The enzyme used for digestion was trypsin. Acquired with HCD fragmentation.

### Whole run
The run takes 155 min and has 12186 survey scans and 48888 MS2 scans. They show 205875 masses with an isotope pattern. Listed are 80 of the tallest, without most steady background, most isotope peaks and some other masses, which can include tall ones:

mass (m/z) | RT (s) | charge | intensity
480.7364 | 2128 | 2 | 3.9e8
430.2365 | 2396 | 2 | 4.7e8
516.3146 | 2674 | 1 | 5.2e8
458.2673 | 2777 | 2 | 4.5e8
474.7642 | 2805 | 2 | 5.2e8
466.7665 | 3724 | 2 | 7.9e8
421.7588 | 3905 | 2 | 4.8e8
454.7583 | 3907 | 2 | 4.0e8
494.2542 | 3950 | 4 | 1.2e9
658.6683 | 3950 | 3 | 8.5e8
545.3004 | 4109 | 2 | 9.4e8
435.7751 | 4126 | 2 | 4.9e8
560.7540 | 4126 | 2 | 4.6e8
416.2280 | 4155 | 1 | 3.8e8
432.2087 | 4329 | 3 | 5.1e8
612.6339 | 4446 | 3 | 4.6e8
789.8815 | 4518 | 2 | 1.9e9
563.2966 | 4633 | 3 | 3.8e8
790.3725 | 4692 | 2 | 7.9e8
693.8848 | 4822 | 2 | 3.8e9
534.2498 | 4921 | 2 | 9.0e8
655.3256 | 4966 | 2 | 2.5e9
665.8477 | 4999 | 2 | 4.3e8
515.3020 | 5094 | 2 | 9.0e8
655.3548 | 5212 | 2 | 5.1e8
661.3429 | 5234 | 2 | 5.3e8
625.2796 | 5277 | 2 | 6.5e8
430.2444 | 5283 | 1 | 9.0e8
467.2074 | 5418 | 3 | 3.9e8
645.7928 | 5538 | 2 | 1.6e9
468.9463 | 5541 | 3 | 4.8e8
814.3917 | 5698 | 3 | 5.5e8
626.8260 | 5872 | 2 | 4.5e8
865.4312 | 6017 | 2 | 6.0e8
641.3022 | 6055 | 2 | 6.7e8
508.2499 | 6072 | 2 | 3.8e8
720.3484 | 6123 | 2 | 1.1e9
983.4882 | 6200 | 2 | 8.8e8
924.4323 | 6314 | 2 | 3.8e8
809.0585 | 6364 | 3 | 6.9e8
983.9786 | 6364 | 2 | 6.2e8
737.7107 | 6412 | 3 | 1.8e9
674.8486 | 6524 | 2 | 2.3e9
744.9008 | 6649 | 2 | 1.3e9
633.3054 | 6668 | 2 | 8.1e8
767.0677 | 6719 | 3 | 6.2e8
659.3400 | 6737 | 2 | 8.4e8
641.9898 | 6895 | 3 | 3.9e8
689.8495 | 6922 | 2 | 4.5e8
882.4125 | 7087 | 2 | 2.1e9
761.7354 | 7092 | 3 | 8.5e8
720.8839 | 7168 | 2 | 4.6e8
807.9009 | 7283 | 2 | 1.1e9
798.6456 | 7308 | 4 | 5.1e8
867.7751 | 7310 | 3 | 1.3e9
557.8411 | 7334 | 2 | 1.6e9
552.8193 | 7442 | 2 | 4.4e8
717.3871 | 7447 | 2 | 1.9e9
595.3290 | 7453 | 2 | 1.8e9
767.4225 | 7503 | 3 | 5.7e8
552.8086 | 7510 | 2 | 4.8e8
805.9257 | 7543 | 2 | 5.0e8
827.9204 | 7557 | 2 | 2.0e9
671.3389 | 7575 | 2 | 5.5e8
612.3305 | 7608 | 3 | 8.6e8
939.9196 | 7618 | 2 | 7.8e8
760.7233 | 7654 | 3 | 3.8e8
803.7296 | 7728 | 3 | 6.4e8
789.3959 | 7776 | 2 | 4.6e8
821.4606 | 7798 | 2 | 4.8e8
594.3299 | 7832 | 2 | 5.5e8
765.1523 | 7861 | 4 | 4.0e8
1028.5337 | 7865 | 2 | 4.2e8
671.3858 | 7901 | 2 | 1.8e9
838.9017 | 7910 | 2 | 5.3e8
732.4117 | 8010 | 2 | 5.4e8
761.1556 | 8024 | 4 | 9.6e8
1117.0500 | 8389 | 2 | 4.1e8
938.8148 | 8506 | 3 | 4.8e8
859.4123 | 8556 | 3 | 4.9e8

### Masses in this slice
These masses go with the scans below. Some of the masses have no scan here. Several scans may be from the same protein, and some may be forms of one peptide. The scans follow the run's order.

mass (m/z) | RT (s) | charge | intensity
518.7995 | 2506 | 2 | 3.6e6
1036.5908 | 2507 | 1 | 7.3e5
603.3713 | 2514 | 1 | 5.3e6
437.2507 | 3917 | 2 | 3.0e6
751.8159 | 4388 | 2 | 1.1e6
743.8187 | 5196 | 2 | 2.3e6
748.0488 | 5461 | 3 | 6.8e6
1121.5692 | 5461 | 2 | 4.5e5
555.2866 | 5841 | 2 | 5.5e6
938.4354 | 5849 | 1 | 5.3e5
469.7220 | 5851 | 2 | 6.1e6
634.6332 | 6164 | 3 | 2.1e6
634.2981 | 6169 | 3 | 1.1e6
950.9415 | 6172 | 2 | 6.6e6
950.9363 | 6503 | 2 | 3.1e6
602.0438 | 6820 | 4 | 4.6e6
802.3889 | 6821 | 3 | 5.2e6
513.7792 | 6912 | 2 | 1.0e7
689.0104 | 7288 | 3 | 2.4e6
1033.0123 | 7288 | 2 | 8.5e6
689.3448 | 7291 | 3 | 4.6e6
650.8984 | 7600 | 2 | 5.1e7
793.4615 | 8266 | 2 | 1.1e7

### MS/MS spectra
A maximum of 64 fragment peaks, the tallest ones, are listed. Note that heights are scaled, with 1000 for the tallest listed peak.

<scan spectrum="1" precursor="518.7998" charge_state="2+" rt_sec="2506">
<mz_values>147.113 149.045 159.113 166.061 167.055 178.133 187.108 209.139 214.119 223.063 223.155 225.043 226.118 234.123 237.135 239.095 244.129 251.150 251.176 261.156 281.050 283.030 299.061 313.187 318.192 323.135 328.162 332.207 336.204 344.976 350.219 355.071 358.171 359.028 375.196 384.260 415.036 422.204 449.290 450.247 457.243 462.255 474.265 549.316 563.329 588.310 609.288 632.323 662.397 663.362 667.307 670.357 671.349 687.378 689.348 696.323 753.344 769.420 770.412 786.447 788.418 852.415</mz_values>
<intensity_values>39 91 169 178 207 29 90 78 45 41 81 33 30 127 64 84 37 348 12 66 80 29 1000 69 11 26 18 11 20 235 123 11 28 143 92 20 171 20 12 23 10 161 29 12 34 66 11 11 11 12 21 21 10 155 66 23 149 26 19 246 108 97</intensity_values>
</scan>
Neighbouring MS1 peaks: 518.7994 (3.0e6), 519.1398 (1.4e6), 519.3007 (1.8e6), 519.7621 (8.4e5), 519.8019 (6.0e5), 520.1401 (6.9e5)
Interpreted peaks:
147.113 → y1
261.156 → y2
375.196 → y3
474.265 → y4
588.310 → y5
687.378 → y6
786.447 → y7
462.255 → y8++
251.150 → b2
350.219 → b3
449.290 → b4
563.329 → b5
662.397 → b6
244.129 → y2-NH3
358.171 → y3-NH3
457.243 → y4-NH3
670.357 → y6-NH3
769.420 → y7-NH3
332.207 → b3-H2O
223.155 → a2
313.187 → internal VVN
328.162 → internal NVN
336.204 → internal HVV
450.247 → internal HVVN
Likeliest peptide: IHVVNVNNK, high
Protein: EfeO-type cupredoxin-like domain-containing protein (Bd0792, Q6MPQ5)

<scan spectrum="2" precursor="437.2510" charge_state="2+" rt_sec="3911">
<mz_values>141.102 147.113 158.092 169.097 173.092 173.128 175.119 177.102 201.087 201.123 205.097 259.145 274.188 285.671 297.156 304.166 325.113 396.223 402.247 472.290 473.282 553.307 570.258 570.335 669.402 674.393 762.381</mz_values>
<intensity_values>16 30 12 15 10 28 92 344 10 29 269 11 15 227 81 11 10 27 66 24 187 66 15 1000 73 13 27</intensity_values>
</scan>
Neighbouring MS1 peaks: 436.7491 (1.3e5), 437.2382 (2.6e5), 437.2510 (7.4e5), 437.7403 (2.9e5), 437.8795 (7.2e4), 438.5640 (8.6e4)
Interpreted peaks:
175.119 → y1
274.188 → y2
402.247 → y3
473.282 → y4
570.335 → y5
285.671 → y5++
669.402 → y6
205.097 → b2
304.166 → b3
158.092 → y1-NH3
553.307 → y5-NH3
177.102 → a2
141.102 → internal PA-CO
169.097 → internal PA
297.156 → internal PAQ
396.223 → internal VPAQ
Likeliest peptide: GFVPAQVR, high
Protein: EfeO-type cupredoxin-like domain-containing protein (Bd0792, Q6MPQ5)

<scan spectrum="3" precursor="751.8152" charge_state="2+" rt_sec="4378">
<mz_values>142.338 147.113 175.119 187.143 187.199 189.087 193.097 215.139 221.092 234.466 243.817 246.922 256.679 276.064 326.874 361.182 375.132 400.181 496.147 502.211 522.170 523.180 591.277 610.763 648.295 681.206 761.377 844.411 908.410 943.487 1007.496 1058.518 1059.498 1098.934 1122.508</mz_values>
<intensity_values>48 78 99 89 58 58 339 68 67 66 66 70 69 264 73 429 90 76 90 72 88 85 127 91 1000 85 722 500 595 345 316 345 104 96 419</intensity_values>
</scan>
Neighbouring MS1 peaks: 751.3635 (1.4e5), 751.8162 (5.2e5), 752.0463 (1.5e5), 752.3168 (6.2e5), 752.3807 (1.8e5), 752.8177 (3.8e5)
Interpreted peaks:
175.119 → y1
361.182 → y3
591.277 → y5
648.295 → y6
761.377 → y7
908.410 → y8
1122.508 → y10
221.092 → b2
496.147 → b4
844.411 → y8-CH4SO
943.487 → y9-CH4SO
193.097 → a2
276.064 → internal C[+57.0215]D
375.132 → internal C[+57.0215]DV
522.170 → internal C[+57.0215]DVM[+15.9949]
Likeliest peptide: GYC[+57.0215]DVM[+15.9949]IGTEGER, high
Protein: ATP-dependent 6-phosphofructokinase (pfkA, Q6MI00)

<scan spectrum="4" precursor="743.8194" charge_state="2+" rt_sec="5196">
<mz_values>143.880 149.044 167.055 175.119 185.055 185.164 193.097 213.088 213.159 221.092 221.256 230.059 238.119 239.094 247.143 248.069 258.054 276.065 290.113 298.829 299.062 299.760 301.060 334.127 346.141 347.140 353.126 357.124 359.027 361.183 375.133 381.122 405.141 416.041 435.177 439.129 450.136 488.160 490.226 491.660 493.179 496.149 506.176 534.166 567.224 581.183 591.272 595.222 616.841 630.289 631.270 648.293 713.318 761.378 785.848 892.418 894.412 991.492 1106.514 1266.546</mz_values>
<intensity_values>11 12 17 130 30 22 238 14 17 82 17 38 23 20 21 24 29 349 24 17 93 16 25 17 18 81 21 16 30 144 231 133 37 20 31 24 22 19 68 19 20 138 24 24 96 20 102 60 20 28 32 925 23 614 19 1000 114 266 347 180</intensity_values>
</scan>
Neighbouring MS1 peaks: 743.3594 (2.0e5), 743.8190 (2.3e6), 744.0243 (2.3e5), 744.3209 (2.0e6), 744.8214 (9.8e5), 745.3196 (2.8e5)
Compared with scan 3, the neutral mass is about 15.99 Da lighter. The peaks in common include that scan's b2, b4, y1, y3, y5, y6 and y7. Shifted by that mass: that scan's y8 to 892.418, y10 to 1106.514.
Interpreted peaks:
175.119 → y1
361.183 → y3
490.226 → y4
591.272 → y5
648.293 → y6
761.378 → y7
892.418 → y8
991.492 → y9
1106.514 → y10
1266.546 → y11
221.092 → b2
381.122 → b3
496.149 → b4
595.222 → b5
630.289 → y6-H2O
631.270 → y6-NH3
193.097 → a2
353.126 → a3
567.224 → a5
248.069 → internal C[+57.0215]D-CO
276.065 → internal C[+57.0215]D
346.141 → internal DVM
375.133 → internal C[+57.0215]DV
439.129 → internal YC[+57.0215]D
506.176 → internal C[+57.0215]DVM
Likeliest peptide: GYC[+57.0215]DVMIGTEGER, high
Protein: ATP-dependent 6-phosphofructokinase (pfkA, Q6MI00)

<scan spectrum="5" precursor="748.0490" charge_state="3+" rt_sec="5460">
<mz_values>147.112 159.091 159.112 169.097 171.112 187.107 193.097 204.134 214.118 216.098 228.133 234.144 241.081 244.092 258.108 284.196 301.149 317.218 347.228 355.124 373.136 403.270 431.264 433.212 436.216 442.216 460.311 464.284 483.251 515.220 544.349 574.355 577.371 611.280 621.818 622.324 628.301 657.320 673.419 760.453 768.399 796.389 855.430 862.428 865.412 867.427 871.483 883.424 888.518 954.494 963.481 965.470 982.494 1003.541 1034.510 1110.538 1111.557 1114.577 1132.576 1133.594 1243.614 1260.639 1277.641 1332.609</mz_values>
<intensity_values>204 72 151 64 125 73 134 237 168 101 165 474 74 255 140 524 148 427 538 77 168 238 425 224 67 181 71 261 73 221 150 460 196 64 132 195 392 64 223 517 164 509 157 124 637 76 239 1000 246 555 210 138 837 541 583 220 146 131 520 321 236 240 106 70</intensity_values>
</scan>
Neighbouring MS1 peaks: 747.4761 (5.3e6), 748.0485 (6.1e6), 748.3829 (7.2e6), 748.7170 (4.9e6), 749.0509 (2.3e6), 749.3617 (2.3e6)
Interpreted peaks:
147.112 → y1
234.144 → y2
347.228 → y3
460.311 → y4
574.355 → y5
673.419 → y6
760.453 → y7
888.518 → y8
1003.541 → y9
1132.576 → y10
1260.639 → y11
244.092 → b2
515.220 → b4
628.301 → b5
796.389 → b7
883.424 → b8
442.216 → b8++
982.494 → b9
1110.538 → b10
871.483 → y8-NH3
1114.577 → y10-H2O
1243.614 → y11-NH3
621.818 → y11-H2O++
611.280 → b5-NH3
865.412 → b8-H2O
433.212 → b8-H2O++
965.470 → b9-NH3
216.098 → a2
768.399 → a7
855.430 → a8
954.494 → a9
159.112 → internal SV-CO
169.097 → internal PA
187.107 → internal SV
214.118 → internal VN
228.133 → internal VQ
258.108 → internal QE
301.149 → internal SVN
355.124 → internal QED-H2O
373.136 → internal QED
483.251 → internal PASVQ
622.324 → y11-H2O++ 13C
Likeliest peptide: NEDRLPASVQEDQSVNILSK, high
Protein: EfeO-type cupredoxin-like domain-containing protein (Bd0792, Q6MPQ5)

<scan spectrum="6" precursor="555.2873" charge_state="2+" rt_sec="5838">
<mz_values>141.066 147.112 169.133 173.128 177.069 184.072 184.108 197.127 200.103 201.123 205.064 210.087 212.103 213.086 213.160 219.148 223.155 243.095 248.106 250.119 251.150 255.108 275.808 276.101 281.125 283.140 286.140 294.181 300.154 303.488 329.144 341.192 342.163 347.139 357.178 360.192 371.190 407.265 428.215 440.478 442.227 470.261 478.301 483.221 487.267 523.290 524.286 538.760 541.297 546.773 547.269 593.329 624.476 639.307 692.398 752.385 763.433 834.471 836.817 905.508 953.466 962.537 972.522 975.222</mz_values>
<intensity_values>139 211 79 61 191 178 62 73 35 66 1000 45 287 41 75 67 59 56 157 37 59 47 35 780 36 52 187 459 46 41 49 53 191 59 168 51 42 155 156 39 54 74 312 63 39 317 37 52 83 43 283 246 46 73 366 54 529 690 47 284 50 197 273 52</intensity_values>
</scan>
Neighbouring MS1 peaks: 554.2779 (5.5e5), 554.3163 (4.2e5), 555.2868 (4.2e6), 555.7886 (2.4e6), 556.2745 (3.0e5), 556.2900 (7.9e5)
Interpreted peaks:
147.112 → y1
294.181 → y2
407.265 → y3
478.301 → y4
593.329 → y5
692.398 → y6
763.433 → y7
834.471 → y8
905.508 → y9
962.537 → y10
205.064 → b2
276.101 → b3
347.139 → b4
141.066 → b2-CH4SO
212.103 → b3-CH4SO
283.140 → b4-CH4SO
639.307 → b8-CH4SO
177.069 → a2
248.106 → a3
523.290 → prec-CH4SO++
546.773 → prec-NH3++
200.103 → internal GAA
286.140 → internal AVD
300.154 → internal DAL
357.178 → internal AAVD
Likeliest peptide: M[+15.9949]GAAAVDALFK, high
Protein: ATP-dependent 6-phosphofructokinase (pfkA, Q6MI00)

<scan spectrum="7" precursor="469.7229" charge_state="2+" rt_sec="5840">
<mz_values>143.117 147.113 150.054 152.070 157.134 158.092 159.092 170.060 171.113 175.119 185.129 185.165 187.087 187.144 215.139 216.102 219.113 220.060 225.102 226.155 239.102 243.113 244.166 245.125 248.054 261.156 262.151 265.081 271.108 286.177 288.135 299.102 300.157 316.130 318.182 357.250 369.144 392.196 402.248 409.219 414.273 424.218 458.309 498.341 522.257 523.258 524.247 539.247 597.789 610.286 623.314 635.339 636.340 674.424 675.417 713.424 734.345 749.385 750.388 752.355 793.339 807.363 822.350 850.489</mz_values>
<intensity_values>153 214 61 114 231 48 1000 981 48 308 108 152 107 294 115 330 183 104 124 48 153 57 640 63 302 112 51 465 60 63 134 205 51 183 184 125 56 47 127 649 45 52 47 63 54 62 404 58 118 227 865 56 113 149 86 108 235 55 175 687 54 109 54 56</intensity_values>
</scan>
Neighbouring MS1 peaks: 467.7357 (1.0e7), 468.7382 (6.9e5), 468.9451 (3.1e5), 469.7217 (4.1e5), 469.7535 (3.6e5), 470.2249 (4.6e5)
Interpreted peaks:
175.119 → y1
262.151 → y2
409.219 → y3
524.247 → y4
623.314 → y5
752.355 → y6
316.130 → b2
158.092 → y1-NH3
245.125 → y2-NH3
392.196 → y3-NH3
734.345 → y6-H2O
288.135 → a2
159.092 → W immonium
Likeliest peptide: WEVDFSR, high
Protein: EfeO-type cupredoxin-like domain-containing protein (Bd0792, Q6MPQ5)

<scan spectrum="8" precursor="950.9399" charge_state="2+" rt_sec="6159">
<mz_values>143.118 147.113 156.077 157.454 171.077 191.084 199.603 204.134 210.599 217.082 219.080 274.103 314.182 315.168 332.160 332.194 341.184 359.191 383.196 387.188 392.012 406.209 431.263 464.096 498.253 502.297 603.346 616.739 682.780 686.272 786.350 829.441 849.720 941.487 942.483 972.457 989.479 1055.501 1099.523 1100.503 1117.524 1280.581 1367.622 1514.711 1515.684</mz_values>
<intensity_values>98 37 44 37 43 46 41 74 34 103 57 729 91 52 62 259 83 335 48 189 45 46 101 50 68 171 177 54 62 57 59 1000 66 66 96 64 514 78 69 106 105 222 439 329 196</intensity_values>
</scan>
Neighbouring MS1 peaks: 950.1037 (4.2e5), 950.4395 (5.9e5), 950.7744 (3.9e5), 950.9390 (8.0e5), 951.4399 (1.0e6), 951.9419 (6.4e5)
Interpreted peaks:
147.113 → y1
204.134 → y2
332.194 → y3
431.263 → y4
502.297 → y5
603.346 → y6
829.441 → y8
989.479 → y9
1117.524 → y10
1280.581 → y11
1367.622 → y12
1514.711 → y13
217.082 → b2
274.103 → b3
387.188 → b4
314.182 → y3-H2O
315.168 → y3-NH3
972.457 → y9-NH3
1099.523 → y10-H2O
1100.503 → y10-NH3
359.191 → a4
498.253 → internal PETAV
Likeliest peptide: TDGIFSYQC[+57.0215]PETAVQGK, high
Protein: EfeO-type cupredoxin-like domain-containing protein (Bd0792, Q6MPQ5)

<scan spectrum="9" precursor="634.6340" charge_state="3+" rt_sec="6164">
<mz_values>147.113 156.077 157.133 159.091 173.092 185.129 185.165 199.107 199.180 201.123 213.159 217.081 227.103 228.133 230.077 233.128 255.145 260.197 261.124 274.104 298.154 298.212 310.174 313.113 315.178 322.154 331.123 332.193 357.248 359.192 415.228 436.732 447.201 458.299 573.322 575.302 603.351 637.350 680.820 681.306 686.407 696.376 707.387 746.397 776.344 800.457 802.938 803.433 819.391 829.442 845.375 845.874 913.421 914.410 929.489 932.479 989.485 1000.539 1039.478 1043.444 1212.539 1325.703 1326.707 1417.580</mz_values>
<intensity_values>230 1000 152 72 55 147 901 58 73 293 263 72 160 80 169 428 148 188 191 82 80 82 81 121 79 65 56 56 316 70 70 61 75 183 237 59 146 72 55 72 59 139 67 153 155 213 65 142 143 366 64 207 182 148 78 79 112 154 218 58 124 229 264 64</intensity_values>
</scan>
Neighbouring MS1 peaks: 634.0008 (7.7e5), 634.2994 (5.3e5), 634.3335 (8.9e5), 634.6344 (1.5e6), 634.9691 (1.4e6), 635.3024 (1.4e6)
Interpreted peaks:
147.113 → y1
332.193 → y3
603.351 → y6
829.442 → y8
415.228 → y8++
989.485 → y9
217.081 → b2
274.104 → b3
Likeliest peptide: TDGIFSYQC[+57.0215]PETAVQGK with an M+1 precursor, medium
Protein: EfeO-type cupredoxin-like domain-containing protein (Bd0792, Q6MPQ5), if the peptide is right

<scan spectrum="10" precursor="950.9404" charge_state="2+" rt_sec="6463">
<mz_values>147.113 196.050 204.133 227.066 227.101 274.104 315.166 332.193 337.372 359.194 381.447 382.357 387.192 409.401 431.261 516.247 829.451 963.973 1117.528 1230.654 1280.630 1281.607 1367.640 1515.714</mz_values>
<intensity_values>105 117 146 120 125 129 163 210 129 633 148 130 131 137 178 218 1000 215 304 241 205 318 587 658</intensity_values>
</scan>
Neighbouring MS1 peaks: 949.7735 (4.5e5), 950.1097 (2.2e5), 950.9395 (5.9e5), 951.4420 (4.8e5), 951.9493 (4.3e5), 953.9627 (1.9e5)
Same precursor as scan 8, but 5 min later. The peaks in common include scan 8's b4, y1, y2, y3, y4, y8, y10 and y12.
Interpreted peaks:
147.113 → y1
204.133 → y2
332.193 → y3
431.261 → y4
829.451 → y8
1117.528 → y10
1367.640 → y12
274.104 → b3
387.192 → b4
315.166 → y3-NH3
516.247 → b5-H2O
359.194 → a4
227.101 → internal PE
Likeliest peptide: TDGIFSYQC[+57.0215]PETAVQGK, high
Protein: EfeO-type cupredoxin-like domain-containing protein (Bd0792, Q6MPQ5)

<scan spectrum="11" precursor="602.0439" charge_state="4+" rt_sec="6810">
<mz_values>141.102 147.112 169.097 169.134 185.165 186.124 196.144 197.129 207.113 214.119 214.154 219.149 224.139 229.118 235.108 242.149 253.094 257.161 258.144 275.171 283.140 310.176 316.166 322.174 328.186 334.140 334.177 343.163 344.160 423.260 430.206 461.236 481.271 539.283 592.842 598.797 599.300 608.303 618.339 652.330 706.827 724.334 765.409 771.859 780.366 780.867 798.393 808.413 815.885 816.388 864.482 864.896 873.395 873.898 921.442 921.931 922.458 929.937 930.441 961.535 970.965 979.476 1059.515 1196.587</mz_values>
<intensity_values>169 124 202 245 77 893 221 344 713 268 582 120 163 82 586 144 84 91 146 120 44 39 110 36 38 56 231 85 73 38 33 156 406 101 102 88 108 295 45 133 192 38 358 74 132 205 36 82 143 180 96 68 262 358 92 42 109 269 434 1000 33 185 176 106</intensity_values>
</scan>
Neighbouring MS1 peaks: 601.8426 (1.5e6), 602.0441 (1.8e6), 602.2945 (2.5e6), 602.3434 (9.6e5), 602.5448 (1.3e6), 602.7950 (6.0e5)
Interpreted peaks:
147.112 → y1
275.171 → y2
461.236 → y4
608.303 → y5
808.413 → y7
922.458 → y8
1059.515 → y9
1196.587 → y10
598.797 → y10++
706.827 → y12++
780.366 → y13++
815.885 → y14++
873.395 → y15++
929.937 → y16++
979.476 → y17++
214.119 → b2
257.161 → y2-H2O
258.144 → y2-NH3
771.859 → y13-NH3++
864.896 → y15-NH3++
921.442 → y16-NH3++
970.965 → y17-NH3++
283.140 → b3-H2O
430.206 → b4-H2O
186.124 → a2
316.166 → internal VSF-H2O
328.186 → internal VLD
334.140 → internal DAF
334.177 → internal VSF
599.300 → y10++ 13C
780.867 → y13++ 13C
816.388 → y14++ 13C
873.898 → y15++ 13C
930.441 → y16++ 13C
Likeliest peptide: NVSFVLDAFSEHHNTVFGEQK, high
Protein: EfeO-type cupredoxin-like domain-containing protein (Bd0792, Q6MPQ5)
Likely co-fragmented peptide: QLPVLNDLYK, 2+, precursor 601.84. Ions: b2 242.149, y2 310.176, y3 423.260, y5 652.330, y6 765.409, y7 864.482, y8 961.535

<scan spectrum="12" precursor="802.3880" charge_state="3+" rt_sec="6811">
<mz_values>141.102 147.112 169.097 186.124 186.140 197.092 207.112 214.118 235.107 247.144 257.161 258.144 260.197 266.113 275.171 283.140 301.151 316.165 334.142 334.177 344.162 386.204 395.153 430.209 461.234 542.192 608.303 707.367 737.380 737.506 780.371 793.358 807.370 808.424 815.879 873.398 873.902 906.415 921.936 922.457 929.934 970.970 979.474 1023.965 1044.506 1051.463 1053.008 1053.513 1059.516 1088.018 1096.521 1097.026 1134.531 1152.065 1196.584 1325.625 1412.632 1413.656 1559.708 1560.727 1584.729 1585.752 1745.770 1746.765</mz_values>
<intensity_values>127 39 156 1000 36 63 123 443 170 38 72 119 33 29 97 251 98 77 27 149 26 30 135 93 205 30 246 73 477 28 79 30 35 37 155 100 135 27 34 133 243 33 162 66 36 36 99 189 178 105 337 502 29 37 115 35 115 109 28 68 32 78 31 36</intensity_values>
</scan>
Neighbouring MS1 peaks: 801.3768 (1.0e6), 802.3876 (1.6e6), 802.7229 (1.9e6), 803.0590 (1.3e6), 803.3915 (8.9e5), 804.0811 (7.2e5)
Same neutral mass as scan 11, at another charge and at about the same time. The peaks in common include that scan's y8, y9, y10, y13++, y14++, y15++, y16++ and y17++.
Interpreted peaks:
147.112 → y1
275.171 → y2
461.234 → y4
608.303 → y5
707.367 → y6
808.424 → y7
922.457 → y8
1059.516 → y9
1196.584 → y10
1325.625 → y11
1412.632 → y12
1559.708 → y13
780.371 → y13++
815.879 → y14++
1745.770 → y15
873.398 → y15++
929.934 → y16++
979.474 → y17++
1053.008 → y18++
1096.521 → y19++
214.118 → b2
301.151 → b3
257.161 → y2-H2O
258.144 → y2-NH3
386.204 → y3-H2O
807.370 → y14-NH3++
970.970 → y17-NH3++
1044.506 → y18-NH3++
1088.018 → y19-NH3++
197.092 → b2-NH3
283.140 → b3-H2O
430.209 → b4-H2O
186.124 → a2
207.112 → internal SF-CO
235.107 → internal SF
247.144 → internal FV
316.165 → internal VSF-H2O
334.142 → internal DAF
334.177 → internal VSF
873.902 → y15++ 13C
1053.513 → y18++ 13C
1097.026 → y19++ 13C
1746.765 → y15 13C
Likeliest peptide: NVSFVLDAFSEHHNTVFGEQK, high
Protein: EfeO-type cupredoxin-like domain-containing protein (Bd0792, Q6MPQ5)

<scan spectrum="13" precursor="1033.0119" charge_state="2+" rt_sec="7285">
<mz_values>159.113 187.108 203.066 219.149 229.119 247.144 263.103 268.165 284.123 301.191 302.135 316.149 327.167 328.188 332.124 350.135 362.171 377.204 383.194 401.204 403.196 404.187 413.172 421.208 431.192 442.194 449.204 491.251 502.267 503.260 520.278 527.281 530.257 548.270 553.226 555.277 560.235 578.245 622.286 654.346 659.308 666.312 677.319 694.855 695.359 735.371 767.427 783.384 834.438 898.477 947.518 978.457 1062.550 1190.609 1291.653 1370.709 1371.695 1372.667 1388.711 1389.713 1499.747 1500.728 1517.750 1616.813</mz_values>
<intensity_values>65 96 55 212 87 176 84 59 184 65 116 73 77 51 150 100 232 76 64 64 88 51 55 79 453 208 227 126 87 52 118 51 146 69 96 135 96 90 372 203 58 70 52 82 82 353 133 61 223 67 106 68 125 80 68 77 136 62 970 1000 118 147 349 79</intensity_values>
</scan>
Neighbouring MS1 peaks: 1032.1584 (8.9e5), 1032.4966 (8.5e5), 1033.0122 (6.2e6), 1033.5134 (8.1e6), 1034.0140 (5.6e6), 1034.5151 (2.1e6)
Interpreted peaks:
377.204 → y3
491.251 → y4
622.286 → y5
735.371 → y6
834.438 → y7
947.518 → y8
1062.550 → y9
1190.609 → y10
1291.653 → y11
1388.711 → y12
694.855 → y12++
1517.750 → y13
1616.813 → y14
247.144 → b2
362.171 → b3
449.204 → b4
548.270 → b5
677.319 → b6
1370.709 → y12-H2O
1371.695 → y12-NH3
1499.747 → y13-H2O
1500.728 → y13-NH3
431.192 → b4-H2O
530.257 → b5-H2O
659.308 → b6-H2O
219.149 → a2
421.208 → a4
520.278 → a5
159.113 → internal SV-CO
187.108 → internal SV
203.066 → internal DS
229.119 → internal VE
263.103 → internal FD
284.123 → internal DSV-H2O
302.135 → internal DSV
316.149 → internal SVE
327.167 → internal PTQ
328.188 → internal DIV
332.124 → internal FDS-H2O
350.135 → internal FDS
442.194 → internal PTQD
555.277 → internal PTQDI
654.346 → internal PTQDIV
695.359 → y12++ 13C
1389.713 → y12 13C
Likeliest peptide: VFDSVEPTQDIVIMNTEK, high
Protein: EfeO-type cupredoxin-like domain-containing protein (Bd0792, Q6MPQ5)

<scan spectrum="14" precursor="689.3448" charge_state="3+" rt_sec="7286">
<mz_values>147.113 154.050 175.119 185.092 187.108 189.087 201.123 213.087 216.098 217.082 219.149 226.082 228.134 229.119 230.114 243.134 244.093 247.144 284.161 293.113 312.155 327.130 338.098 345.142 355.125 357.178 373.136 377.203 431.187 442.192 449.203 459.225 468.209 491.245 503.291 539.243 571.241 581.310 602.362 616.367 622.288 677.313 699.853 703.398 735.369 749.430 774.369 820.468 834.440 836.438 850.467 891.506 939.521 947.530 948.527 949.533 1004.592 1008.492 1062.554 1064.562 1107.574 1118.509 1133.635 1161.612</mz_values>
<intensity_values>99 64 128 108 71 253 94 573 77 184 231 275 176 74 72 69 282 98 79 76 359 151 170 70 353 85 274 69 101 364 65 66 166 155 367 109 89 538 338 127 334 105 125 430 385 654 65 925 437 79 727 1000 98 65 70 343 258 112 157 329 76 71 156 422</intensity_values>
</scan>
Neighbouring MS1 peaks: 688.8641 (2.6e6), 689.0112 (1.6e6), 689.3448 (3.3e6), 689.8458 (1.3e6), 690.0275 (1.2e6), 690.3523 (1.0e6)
Interpreted peaks:
147.113 → y1
377.203 → y3
491.245 → y4
622.288 → y5
735.369 → y6
834.440 → y7
947.530 → y8
1062.554 → y9
247.144 → b2
449.203 → b4
677.313 → b6
774.369 → b7
1118.509 → b10
431.187 → b4-H2O
219.149 → a2
948.527 → y8 13C
Likeliest peptide: VFDSVEPTQDIVIMNTEK with an M+1 precursor, high
Protein: EfeO-type cupredoxin-like domain-containing protein (Bd0792, Q6MPQ5)

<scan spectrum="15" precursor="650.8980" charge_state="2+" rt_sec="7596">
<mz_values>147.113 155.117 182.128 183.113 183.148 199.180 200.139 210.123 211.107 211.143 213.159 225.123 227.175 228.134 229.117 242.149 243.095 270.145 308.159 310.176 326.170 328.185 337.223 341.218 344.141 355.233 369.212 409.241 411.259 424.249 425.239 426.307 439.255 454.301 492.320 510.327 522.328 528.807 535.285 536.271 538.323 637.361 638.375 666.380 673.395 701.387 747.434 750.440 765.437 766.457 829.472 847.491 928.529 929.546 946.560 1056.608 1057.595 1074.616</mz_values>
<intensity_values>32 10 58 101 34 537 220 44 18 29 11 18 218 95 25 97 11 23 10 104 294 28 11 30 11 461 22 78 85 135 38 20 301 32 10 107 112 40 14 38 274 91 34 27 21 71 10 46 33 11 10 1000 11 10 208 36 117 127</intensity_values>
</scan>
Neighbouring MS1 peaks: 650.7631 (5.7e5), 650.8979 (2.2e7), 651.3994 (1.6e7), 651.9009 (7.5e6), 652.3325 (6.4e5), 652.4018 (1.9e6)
Interpreted peaks:
147.113 → y1
310.176 → y2
409.241 → y3
522.328 → y4
637.361 → y5
750.440 → y6
847.491 → y7
424.249 → y7++
946.560 → y8
1074.616 → y9
227.175 → b2
355.233 → b3
454.301 → b4
829.472 → y7-H2O
1056.608 → y9-H2O
1057.595 → y9-NH3
528.807 → y9-H2O++
337.223 → b3-H2O
199.180 → a2
426.307 → a4
183.148 → internal PL-CO
200.139 → internal QV-CO
211.143 → internal PL
213.159 → internal LV
228.134 → internal QV
229.117 → internal LD
242.149 → internal IQ
326.170 → internal PLD
328.185 → internal DLV
341.218 → internal IQV
425.239 → internal VPLD
439.255 → internal PLDL
538.323 → internal PLDLV
701.387 → internal PLDLVY
Likeliest peptide: LIQVPLDLVYK, high
Protein: ATP-dependent 6-phosphofructokinase (pfkA, Q6MI00)

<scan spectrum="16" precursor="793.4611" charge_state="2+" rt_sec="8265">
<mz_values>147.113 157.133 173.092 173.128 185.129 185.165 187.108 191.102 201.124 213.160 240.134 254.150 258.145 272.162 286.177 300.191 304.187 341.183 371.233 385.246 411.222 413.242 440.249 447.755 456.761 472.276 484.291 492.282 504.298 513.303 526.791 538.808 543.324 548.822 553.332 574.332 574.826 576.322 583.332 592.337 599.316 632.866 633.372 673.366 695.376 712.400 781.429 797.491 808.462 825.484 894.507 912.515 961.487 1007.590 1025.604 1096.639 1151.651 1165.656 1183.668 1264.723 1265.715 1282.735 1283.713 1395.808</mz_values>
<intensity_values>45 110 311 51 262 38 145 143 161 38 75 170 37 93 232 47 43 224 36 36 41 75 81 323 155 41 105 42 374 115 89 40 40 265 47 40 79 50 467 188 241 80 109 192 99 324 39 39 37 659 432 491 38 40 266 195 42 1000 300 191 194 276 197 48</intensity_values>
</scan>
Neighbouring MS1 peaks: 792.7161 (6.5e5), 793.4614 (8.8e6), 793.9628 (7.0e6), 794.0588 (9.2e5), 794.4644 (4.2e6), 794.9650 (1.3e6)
Interpreted peaks:
191.102 → y2
304.187 → y3
484.291 → b4
599.316 → b5
712.400 → b6
825.484 → b7
413.242 → b7++
912.515 → b8
456.761 → b8++
1025.604 → b9
513.303 → b9++
1096.639 → b10
548.822 → b10++
1183.668 → b11
592.337 → b11++
1282.735 → b12
1395.808 → b13
173.092 → y2-H2O
286.177 → y3-H2O
385.246 → y4-H2O
472.276 → y5-H2O
695.376 → b6-NH3
808.462 → b7-NH3
894.507 → b8-H2O
447.755 → b8-H2O++
1007.590 → b9-H2O
504.298 → b9-H2O++
1165.656 → b11-H2O
583.332 → b11-H2O++
1264.723 → b12-H2O
1265.715 → b12-NH3
632.866 → b12-H2O++
797.491 → a7
157.133 → internal LA-CO
173.128 → internal IS-CO
185.129 → internal LA
185.165 → internal VL-CO
187.108 → internal SV
201.124 → internal IS
213.160 → internal VL
240.134 → internal ASV-H2O
254.150 → internal SLA-H2O
258.145 → internal ASV
272.162 → internal SLA
300.191 → internal SVL
633.372 → b12-H2O++ 13C
Likeliest peptide: KNQLDLISLASVLAT, high
Protein: ATP-dependent 6-phosphofructokinase (pfkA, Q6MI00)

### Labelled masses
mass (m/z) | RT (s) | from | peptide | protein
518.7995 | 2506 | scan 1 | IHVVNVNNK | EfeO-type cupredoxin-like domain-containing protein (Q6MPQ5)
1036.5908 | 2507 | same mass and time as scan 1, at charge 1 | IHVVNVNNK | EfeO-type cupredoxin-like domain-containing protein (Q6MPQ5)
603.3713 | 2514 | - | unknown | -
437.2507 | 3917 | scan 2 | GFVPAQVR | EfeO-type cupredoxin-like domain-containing protein (Q6MPQ5)
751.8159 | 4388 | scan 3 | GYC[+57.0215]DVM[+15.9949]IGTEGER | pfkA
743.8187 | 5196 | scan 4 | GYC[+57.0215]DVMIGTEGER | pfkA
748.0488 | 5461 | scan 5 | NEDRLPASVQEDQSVNILSK | EfeO-type cupredoxin-like domain-containing protein (Q6MPQ5)
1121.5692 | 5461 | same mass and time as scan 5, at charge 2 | NEDRLPASVQEDQSVNILSK | EfeO-type cupredoxin-like domain-containing protein (Q6MPQ5)
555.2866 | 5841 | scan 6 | M[+15.9949]GAAAVDALFK | pfkA
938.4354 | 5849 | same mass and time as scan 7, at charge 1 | WEVDFSR | EfeO-type cupredoxin-like domain-containing protein (Q6MPQ5)
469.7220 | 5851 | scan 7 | WEVDFSR | EfeO-type cupredoxin-like domain-containing protein (Q6MPQ5)
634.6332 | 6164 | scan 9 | TDGIFSYQC[+57.0215]PETAVQGK with an M+1 precursor (uncertain) | EfeO-type cupredoxin-like domain-containing protein (Q6MPQ5), if the peptide is right
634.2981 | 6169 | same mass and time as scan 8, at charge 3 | TDGIFSYQC[+57.0215]PETAVQGK | EfeO-type cupredoxin-like domain-containing protein (Q6MPQ5)
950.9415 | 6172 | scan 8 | TDGIFSYQC[+57.0215]PETAVQGK | EfeO-type cupredoxin-like domain-containing protein (Q6MPQ5)
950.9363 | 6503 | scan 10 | TDGIFSYQC[+57.0215]PETAVQGK | EfeO-type cupredoxin-like domain-containing protein (Q6MPQ5)
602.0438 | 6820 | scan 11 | NVSFVLDAFSEHHNTVFGEQK | EfeO-type cupredoxin-like domain-containing protein (Q6MPQ5)
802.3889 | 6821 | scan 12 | NVSFVLDAFSEHHNTVFGEQK | EfeO-type cupredoxin-like domain-containing protein (Q6MPQ5)
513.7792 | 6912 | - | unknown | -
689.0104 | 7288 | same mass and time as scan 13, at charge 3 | VFDSVEPTQDIVIMNTEK | EfeO-type cupredoxin-like domain-containing protein (Q6MPQ5)
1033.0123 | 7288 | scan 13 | VFDSVEPTQDIVIMNTEK | EfeO-type cupredoxin-like domain-containing protein (Q6MPQ5)
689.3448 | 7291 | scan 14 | VFDSVEPTQDIVIMNTEK with an M+1 precursor | EfeO-type cupredoxin-like domain-containing protein (Q6MPQ5)
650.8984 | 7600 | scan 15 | LIQVPLDLVYK | pfkA
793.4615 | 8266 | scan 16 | KNQLDLISLASVLAT | pfkA

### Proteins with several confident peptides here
- Scans 1, 2, 5, 7, 8, 10, 11, 12, 13 and 14: 7 peptides of EfeO-type cupredoxin-like domain-containing protein (Bd0792, Q6MPQ5). These scans cover residues 8-14, 24-69, 78-86, 89-109 and 117-133 of its 150 residues. Scan 9 may belong here too.
- Scans 3, 4, 6, 15 and 16: 4 peptides of ATP-dependent 6-phosphofructokinase (pfkA, Q6MI00). These scans cover residues 277-311 and 315-329 of its 329 residues.